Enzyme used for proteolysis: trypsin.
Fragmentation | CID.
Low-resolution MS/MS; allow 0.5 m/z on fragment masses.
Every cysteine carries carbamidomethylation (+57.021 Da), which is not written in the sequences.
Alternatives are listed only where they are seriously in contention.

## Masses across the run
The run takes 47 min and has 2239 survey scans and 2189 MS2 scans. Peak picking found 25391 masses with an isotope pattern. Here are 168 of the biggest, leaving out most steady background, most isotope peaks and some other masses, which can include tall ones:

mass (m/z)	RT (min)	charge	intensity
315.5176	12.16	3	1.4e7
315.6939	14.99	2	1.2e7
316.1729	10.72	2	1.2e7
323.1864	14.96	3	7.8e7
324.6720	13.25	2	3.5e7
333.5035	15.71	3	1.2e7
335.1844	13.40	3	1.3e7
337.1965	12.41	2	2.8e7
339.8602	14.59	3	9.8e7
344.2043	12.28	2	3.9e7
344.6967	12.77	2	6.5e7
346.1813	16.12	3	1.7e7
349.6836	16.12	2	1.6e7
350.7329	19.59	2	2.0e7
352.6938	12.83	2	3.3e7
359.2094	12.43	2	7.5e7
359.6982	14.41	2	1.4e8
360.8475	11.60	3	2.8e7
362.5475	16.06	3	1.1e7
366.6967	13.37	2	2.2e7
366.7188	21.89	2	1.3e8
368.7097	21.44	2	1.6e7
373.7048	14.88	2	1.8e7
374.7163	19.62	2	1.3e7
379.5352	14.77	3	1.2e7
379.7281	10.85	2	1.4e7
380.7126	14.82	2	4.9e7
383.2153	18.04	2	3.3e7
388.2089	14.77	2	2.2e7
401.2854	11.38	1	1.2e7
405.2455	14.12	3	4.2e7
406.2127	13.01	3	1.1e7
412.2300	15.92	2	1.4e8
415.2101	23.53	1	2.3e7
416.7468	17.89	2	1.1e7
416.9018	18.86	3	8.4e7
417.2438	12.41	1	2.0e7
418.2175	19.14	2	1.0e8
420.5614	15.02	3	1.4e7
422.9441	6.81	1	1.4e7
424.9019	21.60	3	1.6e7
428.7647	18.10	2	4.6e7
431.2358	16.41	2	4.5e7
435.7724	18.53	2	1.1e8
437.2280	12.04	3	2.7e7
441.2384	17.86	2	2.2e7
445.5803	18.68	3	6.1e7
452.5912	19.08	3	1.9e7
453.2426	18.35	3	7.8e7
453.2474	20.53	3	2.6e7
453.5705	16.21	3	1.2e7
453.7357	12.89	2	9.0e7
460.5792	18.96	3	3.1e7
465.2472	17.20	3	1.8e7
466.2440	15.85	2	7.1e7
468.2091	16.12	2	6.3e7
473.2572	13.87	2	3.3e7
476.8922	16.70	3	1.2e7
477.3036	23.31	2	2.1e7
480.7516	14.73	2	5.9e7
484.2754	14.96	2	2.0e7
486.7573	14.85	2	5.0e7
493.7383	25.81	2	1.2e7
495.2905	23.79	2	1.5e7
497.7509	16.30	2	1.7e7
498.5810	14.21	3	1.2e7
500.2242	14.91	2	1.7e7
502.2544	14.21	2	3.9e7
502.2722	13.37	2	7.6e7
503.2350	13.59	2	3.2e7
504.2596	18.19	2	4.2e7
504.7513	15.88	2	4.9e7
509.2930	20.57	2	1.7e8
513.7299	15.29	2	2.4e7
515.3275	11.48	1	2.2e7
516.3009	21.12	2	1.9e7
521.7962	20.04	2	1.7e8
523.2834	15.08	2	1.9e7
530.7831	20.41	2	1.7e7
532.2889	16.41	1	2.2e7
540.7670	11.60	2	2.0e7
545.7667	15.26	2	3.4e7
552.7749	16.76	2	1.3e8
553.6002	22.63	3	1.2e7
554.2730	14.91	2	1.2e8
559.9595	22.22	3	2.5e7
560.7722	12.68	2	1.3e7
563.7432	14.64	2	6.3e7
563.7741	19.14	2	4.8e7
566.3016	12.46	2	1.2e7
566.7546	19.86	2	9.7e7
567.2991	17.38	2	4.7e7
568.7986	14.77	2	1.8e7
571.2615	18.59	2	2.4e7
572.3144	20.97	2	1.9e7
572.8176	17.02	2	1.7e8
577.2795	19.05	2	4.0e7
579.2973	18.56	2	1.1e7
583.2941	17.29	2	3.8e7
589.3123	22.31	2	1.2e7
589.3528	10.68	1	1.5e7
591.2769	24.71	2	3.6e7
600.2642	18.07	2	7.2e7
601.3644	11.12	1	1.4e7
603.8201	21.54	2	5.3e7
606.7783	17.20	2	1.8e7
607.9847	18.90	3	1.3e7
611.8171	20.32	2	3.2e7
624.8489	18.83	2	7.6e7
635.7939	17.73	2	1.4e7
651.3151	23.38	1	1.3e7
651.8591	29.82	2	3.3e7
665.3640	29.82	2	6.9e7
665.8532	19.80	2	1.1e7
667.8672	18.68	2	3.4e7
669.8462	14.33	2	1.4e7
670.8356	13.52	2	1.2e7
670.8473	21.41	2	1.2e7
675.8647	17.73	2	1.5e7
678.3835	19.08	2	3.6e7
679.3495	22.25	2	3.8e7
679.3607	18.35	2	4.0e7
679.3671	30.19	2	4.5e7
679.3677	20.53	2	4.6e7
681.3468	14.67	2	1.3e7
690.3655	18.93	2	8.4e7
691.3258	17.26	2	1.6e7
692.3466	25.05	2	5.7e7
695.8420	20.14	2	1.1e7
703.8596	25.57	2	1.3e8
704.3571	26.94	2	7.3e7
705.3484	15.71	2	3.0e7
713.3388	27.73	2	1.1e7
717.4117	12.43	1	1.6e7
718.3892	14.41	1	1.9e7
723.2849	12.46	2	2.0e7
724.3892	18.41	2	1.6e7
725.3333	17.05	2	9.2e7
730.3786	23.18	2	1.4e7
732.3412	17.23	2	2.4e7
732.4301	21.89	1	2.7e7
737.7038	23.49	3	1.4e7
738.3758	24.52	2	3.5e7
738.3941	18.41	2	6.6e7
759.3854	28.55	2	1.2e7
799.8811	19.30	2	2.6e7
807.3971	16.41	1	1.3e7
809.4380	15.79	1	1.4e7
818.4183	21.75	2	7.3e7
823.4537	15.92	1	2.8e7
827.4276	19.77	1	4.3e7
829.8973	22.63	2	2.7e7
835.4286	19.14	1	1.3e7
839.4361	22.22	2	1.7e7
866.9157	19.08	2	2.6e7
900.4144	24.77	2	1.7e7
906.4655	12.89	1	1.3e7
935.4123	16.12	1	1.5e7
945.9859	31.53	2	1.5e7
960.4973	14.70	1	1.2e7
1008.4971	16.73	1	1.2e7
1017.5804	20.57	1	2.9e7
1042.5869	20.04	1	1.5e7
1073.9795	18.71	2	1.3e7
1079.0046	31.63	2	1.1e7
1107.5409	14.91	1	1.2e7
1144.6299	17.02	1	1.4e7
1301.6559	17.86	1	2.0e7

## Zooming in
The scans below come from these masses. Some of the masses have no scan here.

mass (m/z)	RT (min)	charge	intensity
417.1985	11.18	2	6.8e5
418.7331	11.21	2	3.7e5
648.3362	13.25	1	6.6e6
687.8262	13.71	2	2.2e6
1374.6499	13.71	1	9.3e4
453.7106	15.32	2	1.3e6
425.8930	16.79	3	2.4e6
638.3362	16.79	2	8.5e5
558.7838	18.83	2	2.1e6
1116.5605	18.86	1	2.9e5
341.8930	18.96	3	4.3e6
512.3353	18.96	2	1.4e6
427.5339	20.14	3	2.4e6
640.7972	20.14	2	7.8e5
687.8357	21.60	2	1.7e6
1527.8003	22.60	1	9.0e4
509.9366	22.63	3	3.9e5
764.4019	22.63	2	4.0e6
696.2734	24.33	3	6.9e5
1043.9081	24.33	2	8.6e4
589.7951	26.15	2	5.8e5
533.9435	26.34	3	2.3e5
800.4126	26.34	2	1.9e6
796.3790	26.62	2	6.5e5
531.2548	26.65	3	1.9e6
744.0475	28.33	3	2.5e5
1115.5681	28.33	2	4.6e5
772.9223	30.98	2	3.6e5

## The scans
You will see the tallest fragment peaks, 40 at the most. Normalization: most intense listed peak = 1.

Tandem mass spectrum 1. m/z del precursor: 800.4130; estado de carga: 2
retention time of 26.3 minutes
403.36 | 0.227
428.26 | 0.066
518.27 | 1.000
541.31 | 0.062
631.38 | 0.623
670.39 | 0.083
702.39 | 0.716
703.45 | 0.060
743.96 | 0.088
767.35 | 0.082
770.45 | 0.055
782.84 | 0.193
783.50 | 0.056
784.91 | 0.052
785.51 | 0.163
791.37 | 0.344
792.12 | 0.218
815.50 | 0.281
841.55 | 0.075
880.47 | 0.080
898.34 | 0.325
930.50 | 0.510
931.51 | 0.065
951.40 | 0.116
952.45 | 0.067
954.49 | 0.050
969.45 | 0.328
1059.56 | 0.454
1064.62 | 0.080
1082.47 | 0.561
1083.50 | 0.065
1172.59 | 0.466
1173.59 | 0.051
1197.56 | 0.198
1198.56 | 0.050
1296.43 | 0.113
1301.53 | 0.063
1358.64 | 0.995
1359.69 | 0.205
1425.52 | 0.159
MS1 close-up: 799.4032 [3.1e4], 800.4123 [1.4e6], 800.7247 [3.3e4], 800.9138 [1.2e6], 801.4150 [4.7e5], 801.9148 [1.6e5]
Assignments: y3+ +VER (403.36), y4+ +D (518.27), y5+ +I (631.38), y6+ +A (702.39), y7+ +L (815.50), y8+ +D (930.50), y9+ +E (1059.56), y10+ +L (1172.59), y11+ +E (1301.53), y12+ +G (1358.64), y13++ +Q (743.96), b4+ (428.26), b5+ +L (541.31), b6+ +E (670.39), b7+ +D (785.51), b8+ +L (898.34), b9+ +A (969.45), b10+ +I (1082.47), b11+ +D (1197.56), b7-H2O+ (767.35), b8-H2O+ (880.47), b9-H2O+ (951.40), b10-H2O+ (1064.62), precursor-H2O++ (791.37), y6+ iso1 (703.45), y8+ iso1 (931.51), b10+ iso1 (1083.50), y10+ iso1 (1173.59), b11+ iso1 (1198.56), y12+ iso1 (1359.69)
Call: LQGELEDLAIDVER
Probability correct: 99%

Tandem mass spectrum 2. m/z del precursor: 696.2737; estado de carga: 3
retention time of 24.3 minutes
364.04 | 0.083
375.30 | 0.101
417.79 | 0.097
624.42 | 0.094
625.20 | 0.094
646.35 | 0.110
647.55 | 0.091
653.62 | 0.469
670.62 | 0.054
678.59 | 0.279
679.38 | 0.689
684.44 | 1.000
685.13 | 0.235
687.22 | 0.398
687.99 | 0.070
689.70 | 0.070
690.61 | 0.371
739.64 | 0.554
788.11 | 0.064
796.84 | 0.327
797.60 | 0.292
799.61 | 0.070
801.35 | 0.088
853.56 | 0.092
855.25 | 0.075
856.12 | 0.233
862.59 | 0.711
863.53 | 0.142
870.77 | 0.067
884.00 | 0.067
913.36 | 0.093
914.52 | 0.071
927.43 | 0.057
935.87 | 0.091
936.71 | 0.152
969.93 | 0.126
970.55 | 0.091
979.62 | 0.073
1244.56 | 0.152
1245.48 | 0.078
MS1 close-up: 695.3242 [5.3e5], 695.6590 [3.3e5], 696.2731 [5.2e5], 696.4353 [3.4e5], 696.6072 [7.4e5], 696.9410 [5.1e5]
Assignments: y6+ (646.35), y8++ +GM (417.79), y11++ +HYD (625.20), y13++ +PM (739.64), y14++ +D (796.84), y15++ +M (862.59), y16++ +F (935.87), y16+++ (624.42), y17++ +S (979.62), y17+++ (653.62), b3+ +(ac)-SSF (364.04), y15-H2O++ (853.56), y17-H2O++ or b17++ (970.55)
Call: (ac)-SSFMDPMHYDGMGMSHSK
Probability correct: 99%

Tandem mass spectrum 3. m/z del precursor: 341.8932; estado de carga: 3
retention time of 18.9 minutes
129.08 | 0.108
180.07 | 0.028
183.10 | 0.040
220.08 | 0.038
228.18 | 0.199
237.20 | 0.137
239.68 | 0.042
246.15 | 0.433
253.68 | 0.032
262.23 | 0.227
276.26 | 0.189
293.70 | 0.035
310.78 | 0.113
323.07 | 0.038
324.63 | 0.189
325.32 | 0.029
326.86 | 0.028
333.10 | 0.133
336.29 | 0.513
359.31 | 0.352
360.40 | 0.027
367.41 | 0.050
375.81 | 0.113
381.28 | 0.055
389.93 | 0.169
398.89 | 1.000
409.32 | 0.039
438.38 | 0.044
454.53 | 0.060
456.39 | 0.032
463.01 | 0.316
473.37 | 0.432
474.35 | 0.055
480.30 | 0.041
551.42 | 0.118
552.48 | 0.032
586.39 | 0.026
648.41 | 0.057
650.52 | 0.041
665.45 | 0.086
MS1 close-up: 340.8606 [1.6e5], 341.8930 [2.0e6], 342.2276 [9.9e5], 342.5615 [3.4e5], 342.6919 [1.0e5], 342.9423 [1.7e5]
Assignments: y2+ +AR (246.15), y3+ +I (359.31), y4+ +N (473.37), y4++ (237.20), y5+ +L (586.39), y5++ (293.70), y7++ +PL (398.89), y8++ +K (463.01), b3+ +VKP (325.32), b4+ +L (438.38), b5+ +L (551.42), b5++ (276.26), b6+ +N (665.45), b6++ (333.10), b7++ +I (389.93), b6-NH3+ (648.41), b2+ or y2-H2O+ (228.18), precursor-H2O+++ (336.29), y3+ iso1 (360.40), y4+ iso1 (474.35), b5+ iso1 (552.48)
Call: VKPLLNIAR
Probability correct: 99%

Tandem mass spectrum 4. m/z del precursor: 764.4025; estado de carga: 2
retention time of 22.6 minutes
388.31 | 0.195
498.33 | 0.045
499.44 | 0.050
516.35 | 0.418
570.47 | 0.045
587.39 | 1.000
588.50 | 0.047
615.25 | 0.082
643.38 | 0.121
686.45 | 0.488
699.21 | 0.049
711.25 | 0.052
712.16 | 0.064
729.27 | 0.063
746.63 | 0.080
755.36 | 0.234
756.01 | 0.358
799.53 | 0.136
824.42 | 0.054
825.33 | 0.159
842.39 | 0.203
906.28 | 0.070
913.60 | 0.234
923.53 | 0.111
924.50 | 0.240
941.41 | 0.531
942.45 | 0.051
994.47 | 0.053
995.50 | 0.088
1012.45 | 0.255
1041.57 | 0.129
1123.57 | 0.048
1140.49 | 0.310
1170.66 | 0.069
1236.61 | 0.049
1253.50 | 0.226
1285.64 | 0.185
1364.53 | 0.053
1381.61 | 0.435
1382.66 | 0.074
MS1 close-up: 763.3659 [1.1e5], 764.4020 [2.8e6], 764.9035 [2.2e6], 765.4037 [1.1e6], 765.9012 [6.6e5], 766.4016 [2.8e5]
Assignments: y3+ +LQK (388.31), y4+ +Q (516.35), y5+ +A (587.39), y6+ +V (686.45), y7+ +L (799.53), y8+ +N (913.60), y9+ +Q (1041.57), y10+ +E (1170.66), y11+ +D (1285.64), y11++ (643.38), b5+ (615.25), b6+ +N (729.27), b7+ +L (842.39), b8+ +V (941.41), b9+ +A (1012.45), b10+ +Q (1140.49), b11+ +L (1253.50), b12+ +Q (1381.61), y4-H2O+ (498.33), y5-NH3+ (570.47), b6-H2O+ (711.25), b6-NH3+ (712.16), b7-H2O+ (824.42), b7-NH3+ (825.33), b8-H2O+ (923.53), b8-NH3+ (924.50), b9-H2O+ (994.47), b9-NH3+ (995.50), b10-NH3+ (1123.57), b11-NH3+ (1236.61), b12-NH3+ (1364.53), precursor-H2O++ (755.36), y5+ iso1 (588.50), b8+ iso1 (942.45), b12+ iso1 (1382.66)
Call: LEDEQNLVAQLQK
Probability correct: 99%

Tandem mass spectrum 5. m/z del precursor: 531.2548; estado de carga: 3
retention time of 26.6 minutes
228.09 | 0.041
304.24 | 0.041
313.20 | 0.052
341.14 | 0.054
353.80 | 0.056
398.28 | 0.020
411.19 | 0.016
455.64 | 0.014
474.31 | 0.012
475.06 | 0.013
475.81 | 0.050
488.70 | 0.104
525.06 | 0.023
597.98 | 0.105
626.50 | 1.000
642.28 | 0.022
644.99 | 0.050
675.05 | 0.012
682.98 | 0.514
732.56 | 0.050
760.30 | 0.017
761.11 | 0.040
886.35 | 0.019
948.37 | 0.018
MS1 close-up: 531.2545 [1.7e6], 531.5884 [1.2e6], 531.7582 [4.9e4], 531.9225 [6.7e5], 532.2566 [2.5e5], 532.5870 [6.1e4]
Assignments: y2+ +ER (304.24), y5++ +MRD (353.80), y7++ +ED (475.81), y9++ +ML (597.98), y10++ +G (626.50), y11++ +L (682.98), y12++ +V (732.56), y12+++ (488.70), y13++ +G (761.11), b3+ +AGV (228.09), b4+ +L (341.14), b7+ +GML (642.28), b9+ +ED (886.35), b12++ +MRD (644.99)
Call: AGVLGMLEDMRDER
Probability correct: 99%

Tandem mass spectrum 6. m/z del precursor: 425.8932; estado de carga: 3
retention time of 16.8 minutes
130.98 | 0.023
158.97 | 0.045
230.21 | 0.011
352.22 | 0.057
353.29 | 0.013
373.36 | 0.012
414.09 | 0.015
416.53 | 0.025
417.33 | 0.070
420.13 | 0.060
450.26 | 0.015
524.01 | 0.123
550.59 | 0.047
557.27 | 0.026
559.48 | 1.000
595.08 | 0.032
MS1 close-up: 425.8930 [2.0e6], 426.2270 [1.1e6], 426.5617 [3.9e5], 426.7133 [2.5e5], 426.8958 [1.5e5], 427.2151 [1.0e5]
Assignments: y5+ (557.27), y9++ (524.01), y10++ +A (559.48), y11++ +A (595.08), b2+ +SA (158.97), a2+ (130.98), precursor-H2O+++ (420.13)
Call: SAAFQTISSVHK
Probability correct: 90%

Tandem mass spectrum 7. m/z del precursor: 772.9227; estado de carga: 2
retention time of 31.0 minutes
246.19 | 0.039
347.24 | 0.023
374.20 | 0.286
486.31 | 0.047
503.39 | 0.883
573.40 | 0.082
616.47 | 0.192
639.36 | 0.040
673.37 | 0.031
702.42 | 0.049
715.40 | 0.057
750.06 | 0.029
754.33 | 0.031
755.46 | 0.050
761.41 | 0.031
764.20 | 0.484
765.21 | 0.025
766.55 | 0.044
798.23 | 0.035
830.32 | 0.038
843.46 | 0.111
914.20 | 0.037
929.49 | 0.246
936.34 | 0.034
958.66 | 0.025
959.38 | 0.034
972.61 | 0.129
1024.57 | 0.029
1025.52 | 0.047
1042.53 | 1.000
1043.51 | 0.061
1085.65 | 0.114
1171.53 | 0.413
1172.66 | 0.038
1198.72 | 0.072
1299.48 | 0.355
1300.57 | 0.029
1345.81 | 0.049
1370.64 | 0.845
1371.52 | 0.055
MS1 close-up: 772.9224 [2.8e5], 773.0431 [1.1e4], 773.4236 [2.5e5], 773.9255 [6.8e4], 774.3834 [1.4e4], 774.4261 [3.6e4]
Assignments: y2+ +AR (246.19), y3+ +Q (374.20), y4+ +E (503.39), y5+ +L (616.47), y6+ +V (715.40), y7+ +Q (843.46), y8+ +E (972.61), y9+ +L (1085.65), y10+ +L (1198.72), y11+ +F (1345.81), y11++ (673.37), b3+ +AQF (347.24), b5+ +LL (573.40), b6+ +E (702.42), b7+ +Q (830.32), b8+ +V (929.49), b9+ +L (1042.53), b10+ +E (1171.53), b12+ +QA (1370.64), y4-NH3+ (486.31), b9-H2O+ (1024.57), b9-NH3+ (1025.52), precursor-H2O++ (764.20), b9+ iso1 (1043.51), b10+ iso1 (1172.66), b12+ iso1 (1371.52)
Call: AQFLLEQVLEQAR
Probability correct: 99%

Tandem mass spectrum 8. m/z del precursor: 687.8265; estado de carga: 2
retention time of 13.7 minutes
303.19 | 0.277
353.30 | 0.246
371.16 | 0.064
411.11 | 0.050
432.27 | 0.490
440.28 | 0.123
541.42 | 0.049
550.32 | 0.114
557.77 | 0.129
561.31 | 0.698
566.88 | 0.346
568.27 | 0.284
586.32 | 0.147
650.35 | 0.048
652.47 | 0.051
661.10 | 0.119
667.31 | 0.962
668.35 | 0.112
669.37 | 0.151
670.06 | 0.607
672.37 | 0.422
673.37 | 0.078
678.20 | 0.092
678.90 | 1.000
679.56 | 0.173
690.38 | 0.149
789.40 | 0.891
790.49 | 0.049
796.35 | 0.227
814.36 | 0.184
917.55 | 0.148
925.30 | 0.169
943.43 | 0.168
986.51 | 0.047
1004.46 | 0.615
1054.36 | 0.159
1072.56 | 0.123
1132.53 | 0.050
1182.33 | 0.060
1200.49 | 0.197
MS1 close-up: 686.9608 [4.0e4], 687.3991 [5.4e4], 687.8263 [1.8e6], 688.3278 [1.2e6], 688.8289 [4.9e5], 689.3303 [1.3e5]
Assignments: y2+ +QR (303.19), y3+ +E (432.27), y4+ +E (561.31), y5+ +E (690.38), y6+ +V (789.40), y7+ +Q (917.55), y8+ +S (1004.46), y9+ +Q (1132.53), y9++ (566.88), b3+ +ELQ (371.16), b5+ +SQ (586.32), b7+ +VE (814.36), b8+ +E (943.43), b9+ +E (1072.56), b10+ +Q (1200.49), y8-H2O+ (986.51), y9-H2O++ (557.77), b3-H2O+ (353.30), b4-H2O+ (440.28), b5-H2O+ (568.27), b6-H2O+ (667.31), b7-H2O+ (796.35), precursor-H2O++ (678.90), y6+ iso1 (790.49)
Call: ELQSQVEEEQR
Probability correct: 99%

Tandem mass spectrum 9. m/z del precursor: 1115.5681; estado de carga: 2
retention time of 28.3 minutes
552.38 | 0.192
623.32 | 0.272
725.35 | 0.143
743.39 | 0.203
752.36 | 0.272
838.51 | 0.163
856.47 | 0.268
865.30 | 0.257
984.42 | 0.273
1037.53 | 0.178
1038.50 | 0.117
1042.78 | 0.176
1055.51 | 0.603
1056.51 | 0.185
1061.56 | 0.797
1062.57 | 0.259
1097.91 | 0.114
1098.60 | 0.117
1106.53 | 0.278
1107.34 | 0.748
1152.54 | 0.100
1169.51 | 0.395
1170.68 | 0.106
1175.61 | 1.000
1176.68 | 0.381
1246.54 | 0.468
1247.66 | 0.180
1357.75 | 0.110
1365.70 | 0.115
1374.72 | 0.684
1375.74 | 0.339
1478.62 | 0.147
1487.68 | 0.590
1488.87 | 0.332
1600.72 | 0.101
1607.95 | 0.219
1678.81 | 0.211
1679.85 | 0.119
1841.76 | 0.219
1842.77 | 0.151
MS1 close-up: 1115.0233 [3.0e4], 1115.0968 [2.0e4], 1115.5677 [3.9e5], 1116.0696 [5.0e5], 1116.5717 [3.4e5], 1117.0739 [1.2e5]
Assignments: y5+ (552.38), y6+ +A (623.32), y7+ +E (752.36), y8+ +L (865.30), y10+ +PV (1061.56), y11+ +N (1175.61), y12+ +A (1246.54), y13+ +Q (1374.72), y14+ +I (1487.68), y15+ +I (1600.72), b7+ (743.39), b8+ +I (856.47), b9+ +Q (984.42), b10+ +A (1055.51), b11+ +N (1169.51), b13+ +PV (1365.70), b14+ +L (1478.62), b15+ +E (1607.95), b16+ +A (1678.81), b17+ +Y (1841.76), y13-NH3+ (1357.75), b7-H2O+ (725.35), b8-H2O+ (838.51), b10-H2O+ (1037.53), b11-NH3+ (1152.54), precursor-H2O++ (1106.53), b10+ iso1 (1056.51), y10+ iso1 (1062.57), b11+ iso1 (1170.68), y11+ iso1 (1176.68), y12+ iso1 (1247.66), y13+ iso1 (1375.74), y14+ iso1 (1488.87), b16+ iso1 (1679.85), b17+ iso1 (1842.77)
Call: GSLEDQIIQANPVLEAYGNAK
Probability correct: 99%

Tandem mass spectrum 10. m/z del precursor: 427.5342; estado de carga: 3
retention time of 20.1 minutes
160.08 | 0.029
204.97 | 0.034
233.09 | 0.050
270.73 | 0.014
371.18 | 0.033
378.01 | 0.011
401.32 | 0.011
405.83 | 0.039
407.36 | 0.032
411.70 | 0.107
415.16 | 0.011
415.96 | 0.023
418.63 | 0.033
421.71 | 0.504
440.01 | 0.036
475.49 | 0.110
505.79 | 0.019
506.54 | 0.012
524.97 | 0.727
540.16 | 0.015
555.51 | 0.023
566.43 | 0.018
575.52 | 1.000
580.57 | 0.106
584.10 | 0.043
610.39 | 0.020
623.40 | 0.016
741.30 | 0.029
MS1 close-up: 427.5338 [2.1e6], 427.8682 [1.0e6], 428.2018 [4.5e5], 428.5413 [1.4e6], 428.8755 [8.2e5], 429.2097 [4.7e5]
Assignments: y5+ (610.39), y6+ +M (741.30), y6++ (371.18), y7++ +H (440.01), y8++ +A (475.49), y9++ +V (524.97), y10++ +T (575.52), b2+ +MT (233.09), b5+ +VAH (540.16), a2+ (204.97), precursor-H2O+++ (421.71)
Call: MTVAHMWYGGK
Probability correct: 99%

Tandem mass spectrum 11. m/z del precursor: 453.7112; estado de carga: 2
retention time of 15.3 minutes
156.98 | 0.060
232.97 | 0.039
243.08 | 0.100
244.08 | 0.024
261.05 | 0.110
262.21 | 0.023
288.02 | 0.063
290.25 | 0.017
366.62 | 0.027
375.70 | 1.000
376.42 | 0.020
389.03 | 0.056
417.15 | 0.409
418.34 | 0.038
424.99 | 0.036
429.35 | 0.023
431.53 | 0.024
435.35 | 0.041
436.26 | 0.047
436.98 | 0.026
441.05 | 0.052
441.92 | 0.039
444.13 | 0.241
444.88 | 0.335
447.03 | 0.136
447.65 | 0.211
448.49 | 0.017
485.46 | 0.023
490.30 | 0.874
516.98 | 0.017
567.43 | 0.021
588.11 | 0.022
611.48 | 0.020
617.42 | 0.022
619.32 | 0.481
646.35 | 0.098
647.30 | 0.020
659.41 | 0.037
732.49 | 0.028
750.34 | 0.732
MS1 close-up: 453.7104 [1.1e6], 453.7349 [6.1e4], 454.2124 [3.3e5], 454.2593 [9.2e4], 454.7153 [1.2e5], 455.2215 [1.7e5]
Assignments: y2+ +SR (262.21), y4+ +PM (490.30), y5+ +E (619.32), y6+ +M (750.34), y6++ (375.70), b3+ +GVM (288.02), b4+ +E (417.15), precursor-H2O++ (444.88), b4+ iso1 (418.34)
Call: GVMEPMSR
Probability correct: 99%

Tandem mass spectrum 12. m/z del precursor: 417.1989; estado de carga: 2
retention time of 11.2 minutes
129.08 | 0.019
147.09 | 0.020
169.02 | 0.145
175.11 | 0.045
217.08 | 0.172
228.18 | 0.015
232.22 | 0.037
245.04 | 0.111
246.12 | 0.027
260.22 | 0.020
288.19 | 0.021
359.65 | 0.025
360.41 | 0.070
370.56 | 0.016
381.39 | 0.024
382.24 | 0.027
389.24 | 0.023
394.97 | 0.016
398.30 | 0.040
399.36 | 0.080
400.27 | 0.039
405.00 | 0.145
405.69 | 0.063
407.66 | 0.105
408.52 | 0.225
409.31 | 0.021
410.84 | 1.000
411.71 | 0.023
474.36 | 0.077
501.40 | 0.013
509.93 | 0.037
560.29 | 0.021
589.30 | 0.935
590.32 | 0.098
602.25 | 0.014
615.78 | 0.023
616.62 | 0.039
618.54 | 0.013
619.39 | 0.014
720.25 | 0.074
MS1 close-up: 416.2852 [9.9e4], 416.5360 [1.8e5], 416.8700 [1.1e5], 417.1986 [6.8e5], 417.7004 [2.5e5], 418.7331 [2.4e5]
Assignments: -
Call: none found

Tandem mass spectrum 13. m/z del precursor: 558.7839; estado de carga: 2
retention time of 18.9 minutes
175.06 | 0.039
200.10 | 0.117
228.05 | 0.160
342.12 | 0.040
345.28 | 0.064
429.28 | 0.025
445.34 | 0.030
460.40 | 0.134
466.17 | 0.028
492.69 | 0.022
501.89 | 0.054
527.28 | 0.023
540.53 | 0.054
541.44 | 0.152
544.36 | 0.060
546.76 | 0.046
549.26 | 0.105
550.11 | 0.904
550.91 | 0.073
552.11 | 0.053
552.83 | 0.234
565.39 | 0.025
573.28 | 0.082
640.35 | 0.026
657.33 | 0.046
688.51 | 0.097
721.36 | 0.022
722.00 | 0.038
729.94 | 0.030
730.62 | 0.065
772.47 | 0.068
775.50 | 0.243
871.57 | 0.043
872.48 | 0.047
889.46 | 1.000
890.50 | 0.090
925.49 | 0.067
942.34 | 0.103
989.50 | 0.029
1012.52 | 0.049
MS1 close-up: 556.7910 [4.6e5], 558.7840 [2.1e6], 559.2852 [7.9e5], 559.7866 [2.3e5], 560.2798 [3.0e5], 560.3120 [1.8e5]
Assignments: y1+ +R (175.06), y3+ +GI (345.28), y4+ +D (460.40), y5+ +I (573.28), y6+ +D (688.51), y7+ +S (775.50), y8+ +N (889.46), y8++ (445.34), y9++ +L (501.89), b2+ +NL (228.05), b3+ +N (342.12), b4+ +S (429.28), b5+ +D (544.36), b6+ +I (657.33), b7+ +D (772.47), b9+ +GI (942.34), y8-H2O+ (871.57), y8-NH3+ (872.48), b5-NH3+ (527.28), b6-NH3+ (640.35), b9-NH3+ (925.49), a2+ (200.10), precursor-H2O++ (550.11), y8+ iso1 (890.50)
Call: NLNSDIDGIR
Probability correct: 99%

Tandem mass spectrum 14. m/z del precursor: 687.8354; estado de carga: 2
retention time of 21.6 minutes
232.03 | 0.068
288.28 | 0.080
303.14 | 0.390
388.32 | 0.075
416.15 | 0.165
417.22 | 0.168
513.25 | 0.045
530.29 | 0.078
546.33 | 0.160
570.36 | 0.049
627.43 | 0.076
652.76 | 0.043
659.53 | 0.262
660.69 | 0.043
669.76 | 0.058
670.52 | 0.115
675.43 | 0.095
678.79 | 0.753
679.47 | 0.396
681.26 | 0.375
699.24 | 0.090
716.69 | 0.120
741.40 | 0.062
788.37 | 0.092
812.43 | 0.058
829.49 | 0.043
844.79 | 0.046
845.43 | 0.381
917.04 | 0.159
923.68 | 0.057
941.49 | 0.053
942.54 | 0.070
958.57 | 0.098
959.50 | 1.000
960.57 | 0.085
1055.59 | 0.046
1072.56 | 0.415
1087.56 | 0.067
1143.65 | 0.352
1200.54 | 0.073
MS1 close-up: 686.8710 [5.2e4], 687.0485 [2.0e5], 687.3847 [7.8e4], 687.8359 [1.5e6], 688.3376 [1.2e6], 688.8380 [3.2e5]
Assignments: y2+ +LR (288.28), y3+ +E (417.22), y4+ +E (546.33), y5+ +L (659.53), y6+ +E (788.37), y7+ +G (845.43), y8+ +N (959.50), y9+ +I (1072.56), y10+ +A (1143.65), b2+ +CA (232.03), b3+ +A (303.14), b4+ +I (416.15), b5+ +N (530.29), b8+ +GEL (829.49), b9+ +E (958.57), b10+ +E (1087.56), b11+ +L (1200.54), y8-NH3+ (942.54), y9-NH3+ (1055.59), b5-NH3+ (513.25), b6-NH3+ (570.36), b7-NH3+ (699.24), b8-NH3+ (812.43), a4+ (388.32), precursor-H2O++ (678.79), y5+ iso1 (660.69), y8+ iso1 (960.57)
Call: CAAINGELEELR
Probability correct: 99%

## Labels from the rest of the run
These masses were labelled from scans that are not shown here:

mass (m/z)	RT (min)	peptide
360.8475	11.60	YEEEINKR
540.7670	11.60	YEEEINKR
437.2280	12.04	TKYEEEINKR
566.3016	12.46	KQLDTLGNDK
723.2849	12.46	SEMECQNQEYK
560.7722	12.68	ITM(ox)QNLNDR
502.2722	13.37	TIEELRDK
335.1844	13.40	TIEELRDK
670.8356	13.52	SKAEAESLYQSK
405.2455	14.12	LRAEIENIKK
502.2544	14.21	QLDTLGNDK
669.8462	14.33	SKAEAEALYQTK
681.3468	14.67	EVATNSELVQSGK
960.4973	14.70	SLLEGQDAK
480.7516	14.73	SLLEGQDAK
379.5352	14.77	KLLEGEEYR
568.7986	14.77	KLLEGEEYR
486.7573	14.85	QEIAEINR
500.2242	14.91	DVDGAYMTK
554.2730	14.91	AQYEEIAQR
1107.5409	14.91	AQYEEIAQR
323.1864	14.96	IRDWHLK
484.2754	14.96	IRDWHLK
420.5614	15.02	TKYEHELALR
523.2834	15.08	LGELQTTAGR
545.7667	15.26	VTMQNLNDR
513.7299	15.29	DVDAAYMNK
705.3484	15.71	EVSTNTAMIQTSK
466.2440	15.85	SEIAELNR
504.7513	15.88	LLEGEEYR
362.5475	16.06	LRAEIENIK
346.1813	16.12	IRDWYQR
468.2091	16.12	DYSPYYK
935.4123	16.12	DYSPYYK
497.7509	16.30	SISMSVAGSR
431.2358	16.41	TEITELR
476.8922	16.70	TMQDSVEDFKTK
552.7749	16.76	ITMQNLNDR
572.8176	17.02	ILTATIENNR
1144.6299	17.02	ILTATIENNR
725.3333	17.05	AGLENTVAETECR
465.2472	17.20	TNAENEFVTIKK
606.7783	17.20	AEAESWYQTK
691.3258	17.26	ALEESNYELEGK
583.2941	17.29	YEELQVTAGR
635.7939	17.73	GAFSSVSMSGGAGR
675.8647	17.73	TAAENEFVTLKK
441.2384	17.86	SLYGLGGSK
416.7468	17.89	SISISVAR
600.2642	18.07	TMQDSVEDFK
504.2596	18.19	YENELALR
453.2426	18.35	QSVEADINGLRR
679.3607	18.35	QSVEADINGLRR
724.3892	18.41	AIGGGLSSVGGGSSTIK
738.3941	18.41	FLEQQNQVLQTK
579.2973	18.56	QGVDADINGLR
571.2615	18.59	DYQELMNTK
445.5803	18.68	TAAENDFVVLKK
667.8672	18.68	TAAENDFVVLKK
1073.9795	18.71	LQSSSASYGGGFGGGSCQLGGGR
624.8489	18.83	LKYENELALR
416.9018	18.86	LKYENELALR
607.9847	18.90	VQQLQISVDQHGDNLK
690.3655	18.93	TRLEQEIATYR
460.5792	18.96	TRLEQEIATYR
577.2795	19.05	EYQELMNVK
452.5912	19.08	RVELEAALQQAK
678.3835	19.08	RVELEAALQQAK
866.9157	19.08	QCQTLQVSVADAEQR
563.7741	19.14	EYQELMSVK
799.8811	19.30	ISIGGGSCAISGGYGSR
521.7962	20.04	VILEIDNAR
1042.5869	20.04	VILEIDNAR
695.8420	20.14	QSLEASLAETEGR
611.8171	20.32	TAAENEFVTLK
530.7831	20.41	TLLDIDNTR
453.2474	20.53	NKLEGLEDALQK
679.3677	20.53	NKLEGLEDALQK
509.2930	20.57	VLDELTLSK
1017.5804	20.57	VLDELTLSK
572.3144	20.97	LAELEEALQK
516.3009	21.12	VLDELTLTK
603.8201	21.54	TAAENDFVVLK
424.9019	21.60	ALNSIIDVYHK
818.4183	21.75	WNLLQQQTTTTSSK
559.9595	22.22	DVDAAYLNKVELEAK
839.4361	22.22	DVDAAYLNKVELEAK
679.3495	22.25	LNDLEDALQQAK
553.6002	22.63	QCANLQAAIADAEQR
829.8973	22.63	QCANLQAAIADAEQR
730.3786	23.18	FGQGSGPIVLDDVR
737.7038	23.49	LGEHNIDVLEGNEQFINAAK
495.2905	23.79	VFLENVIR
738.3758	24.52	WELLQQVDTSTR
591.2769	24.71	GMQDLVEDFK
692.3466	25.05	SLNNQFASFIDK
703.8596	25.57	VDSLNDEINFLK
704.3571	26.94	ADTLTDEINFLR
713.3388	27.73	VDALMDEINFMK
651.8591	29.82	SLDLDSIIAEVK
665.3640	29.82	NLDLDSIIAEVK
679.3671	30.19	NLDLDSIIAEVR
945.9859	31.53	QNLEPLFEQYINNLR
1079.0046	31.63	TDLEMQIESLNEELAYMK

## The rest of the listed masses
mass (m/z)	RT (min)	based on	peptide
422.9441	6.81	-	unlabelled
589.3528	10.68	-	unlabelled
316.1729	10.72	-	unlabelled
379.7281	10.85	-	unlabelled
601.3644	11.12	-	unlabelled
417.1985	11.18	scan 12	unlabelled
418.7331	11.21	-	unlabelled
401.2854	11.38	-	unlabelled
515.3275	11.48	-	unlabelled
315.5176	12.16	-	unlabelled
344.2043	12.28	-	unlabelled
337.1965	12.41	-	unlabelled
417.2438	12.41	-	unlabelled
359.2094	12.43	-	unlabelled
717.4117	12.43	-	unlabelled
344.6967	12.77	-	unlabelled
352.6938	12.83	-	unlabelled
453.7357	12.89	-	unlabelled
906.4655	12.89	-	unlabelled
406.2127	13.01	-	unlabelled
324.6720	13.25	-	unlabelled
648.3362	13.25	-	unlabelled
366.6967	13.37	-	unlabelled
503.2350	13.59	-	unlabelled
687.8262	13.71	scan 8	ELQSQVEEEQR
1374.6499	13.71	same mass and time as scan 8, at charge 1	ELQSQVEEEQR
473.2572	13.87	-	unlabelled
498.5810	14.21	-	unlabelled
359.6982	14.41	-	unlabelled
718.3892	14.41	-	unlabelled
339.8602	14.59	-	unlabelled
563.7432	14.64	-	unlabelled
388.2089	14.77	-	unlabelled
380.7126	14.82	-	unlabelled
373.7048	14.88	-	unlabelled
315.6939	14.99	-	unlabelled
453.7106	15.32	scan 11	GVMEPMSR
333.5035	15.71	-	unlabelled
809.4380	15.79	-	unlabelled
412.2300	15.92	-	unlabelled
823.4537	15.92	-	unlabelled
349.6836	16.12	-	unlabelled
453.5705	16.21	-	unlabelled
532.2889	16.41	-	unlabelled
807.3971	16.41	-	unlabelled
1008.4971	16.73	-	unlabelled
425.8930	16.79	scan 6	SAAFQTISSVHK
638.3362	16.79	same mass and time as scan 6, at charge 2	SAAFQTISSVHK
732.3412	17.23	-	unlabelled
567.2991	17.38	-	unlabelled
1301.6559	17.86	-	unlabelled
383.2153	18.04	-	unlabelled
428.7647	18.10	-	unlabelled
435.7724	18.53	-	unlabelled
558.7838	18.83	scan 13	NLNSDIDGIR
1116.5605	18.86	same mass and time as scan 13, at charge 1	NLNSDIDGIR
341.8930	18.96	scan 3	VKPLLNIAR
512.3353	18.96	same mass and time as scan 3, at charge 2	VKPLLNIAR
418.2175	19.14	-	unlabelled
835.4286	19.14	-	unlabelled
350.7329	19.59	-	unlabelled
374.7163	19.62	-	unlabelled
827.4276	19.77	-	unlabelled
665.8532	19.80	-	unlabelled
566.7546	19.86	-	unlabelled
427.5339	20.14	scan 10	MTVAHMWYGGK
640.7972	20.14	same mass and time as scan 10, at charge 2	MTVAHMWYGGK
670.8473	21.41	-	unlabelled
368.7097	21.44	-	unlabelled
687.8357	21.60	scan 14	CAAINGELEELR
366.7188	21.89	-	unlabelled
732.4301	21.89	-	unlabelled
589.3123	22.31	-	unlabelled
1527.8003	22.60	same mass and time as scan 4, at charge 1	LEDEQNLVAQLQK
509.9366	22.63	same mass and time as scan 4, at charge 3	LEDEQNLVAQLQK
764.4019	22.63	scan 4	LEDEQNLVAQLQK
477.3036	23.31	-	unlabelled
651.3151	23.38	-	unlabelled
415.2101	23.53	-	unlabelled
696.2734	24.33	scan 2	(ac)-SSFMDPMHYDGMGMSHSK
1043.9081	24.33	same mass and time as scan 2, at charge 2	(ac)-SSFMDPMHYDGMGMSHSK
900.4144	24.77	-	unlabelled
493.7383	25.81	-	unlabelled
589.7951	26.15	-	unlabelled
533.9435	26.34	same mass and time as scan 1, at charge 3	LQGELEDLAIDVER
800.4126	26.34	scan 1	LQGELEDLAIDVER
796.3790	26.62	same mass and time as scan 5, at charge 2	AGVLGMLEDMRDER
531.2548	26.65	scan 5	AGVLGMLEDMRDER
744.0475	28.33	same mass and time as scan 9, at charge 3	GSLEDQIIQANPVLEAYGNAK
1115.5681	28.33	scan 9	GSLEDQIIQANPVLEAYGNAK
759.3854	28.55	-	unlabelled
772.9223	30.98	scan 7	AQFLLEQVLEQAR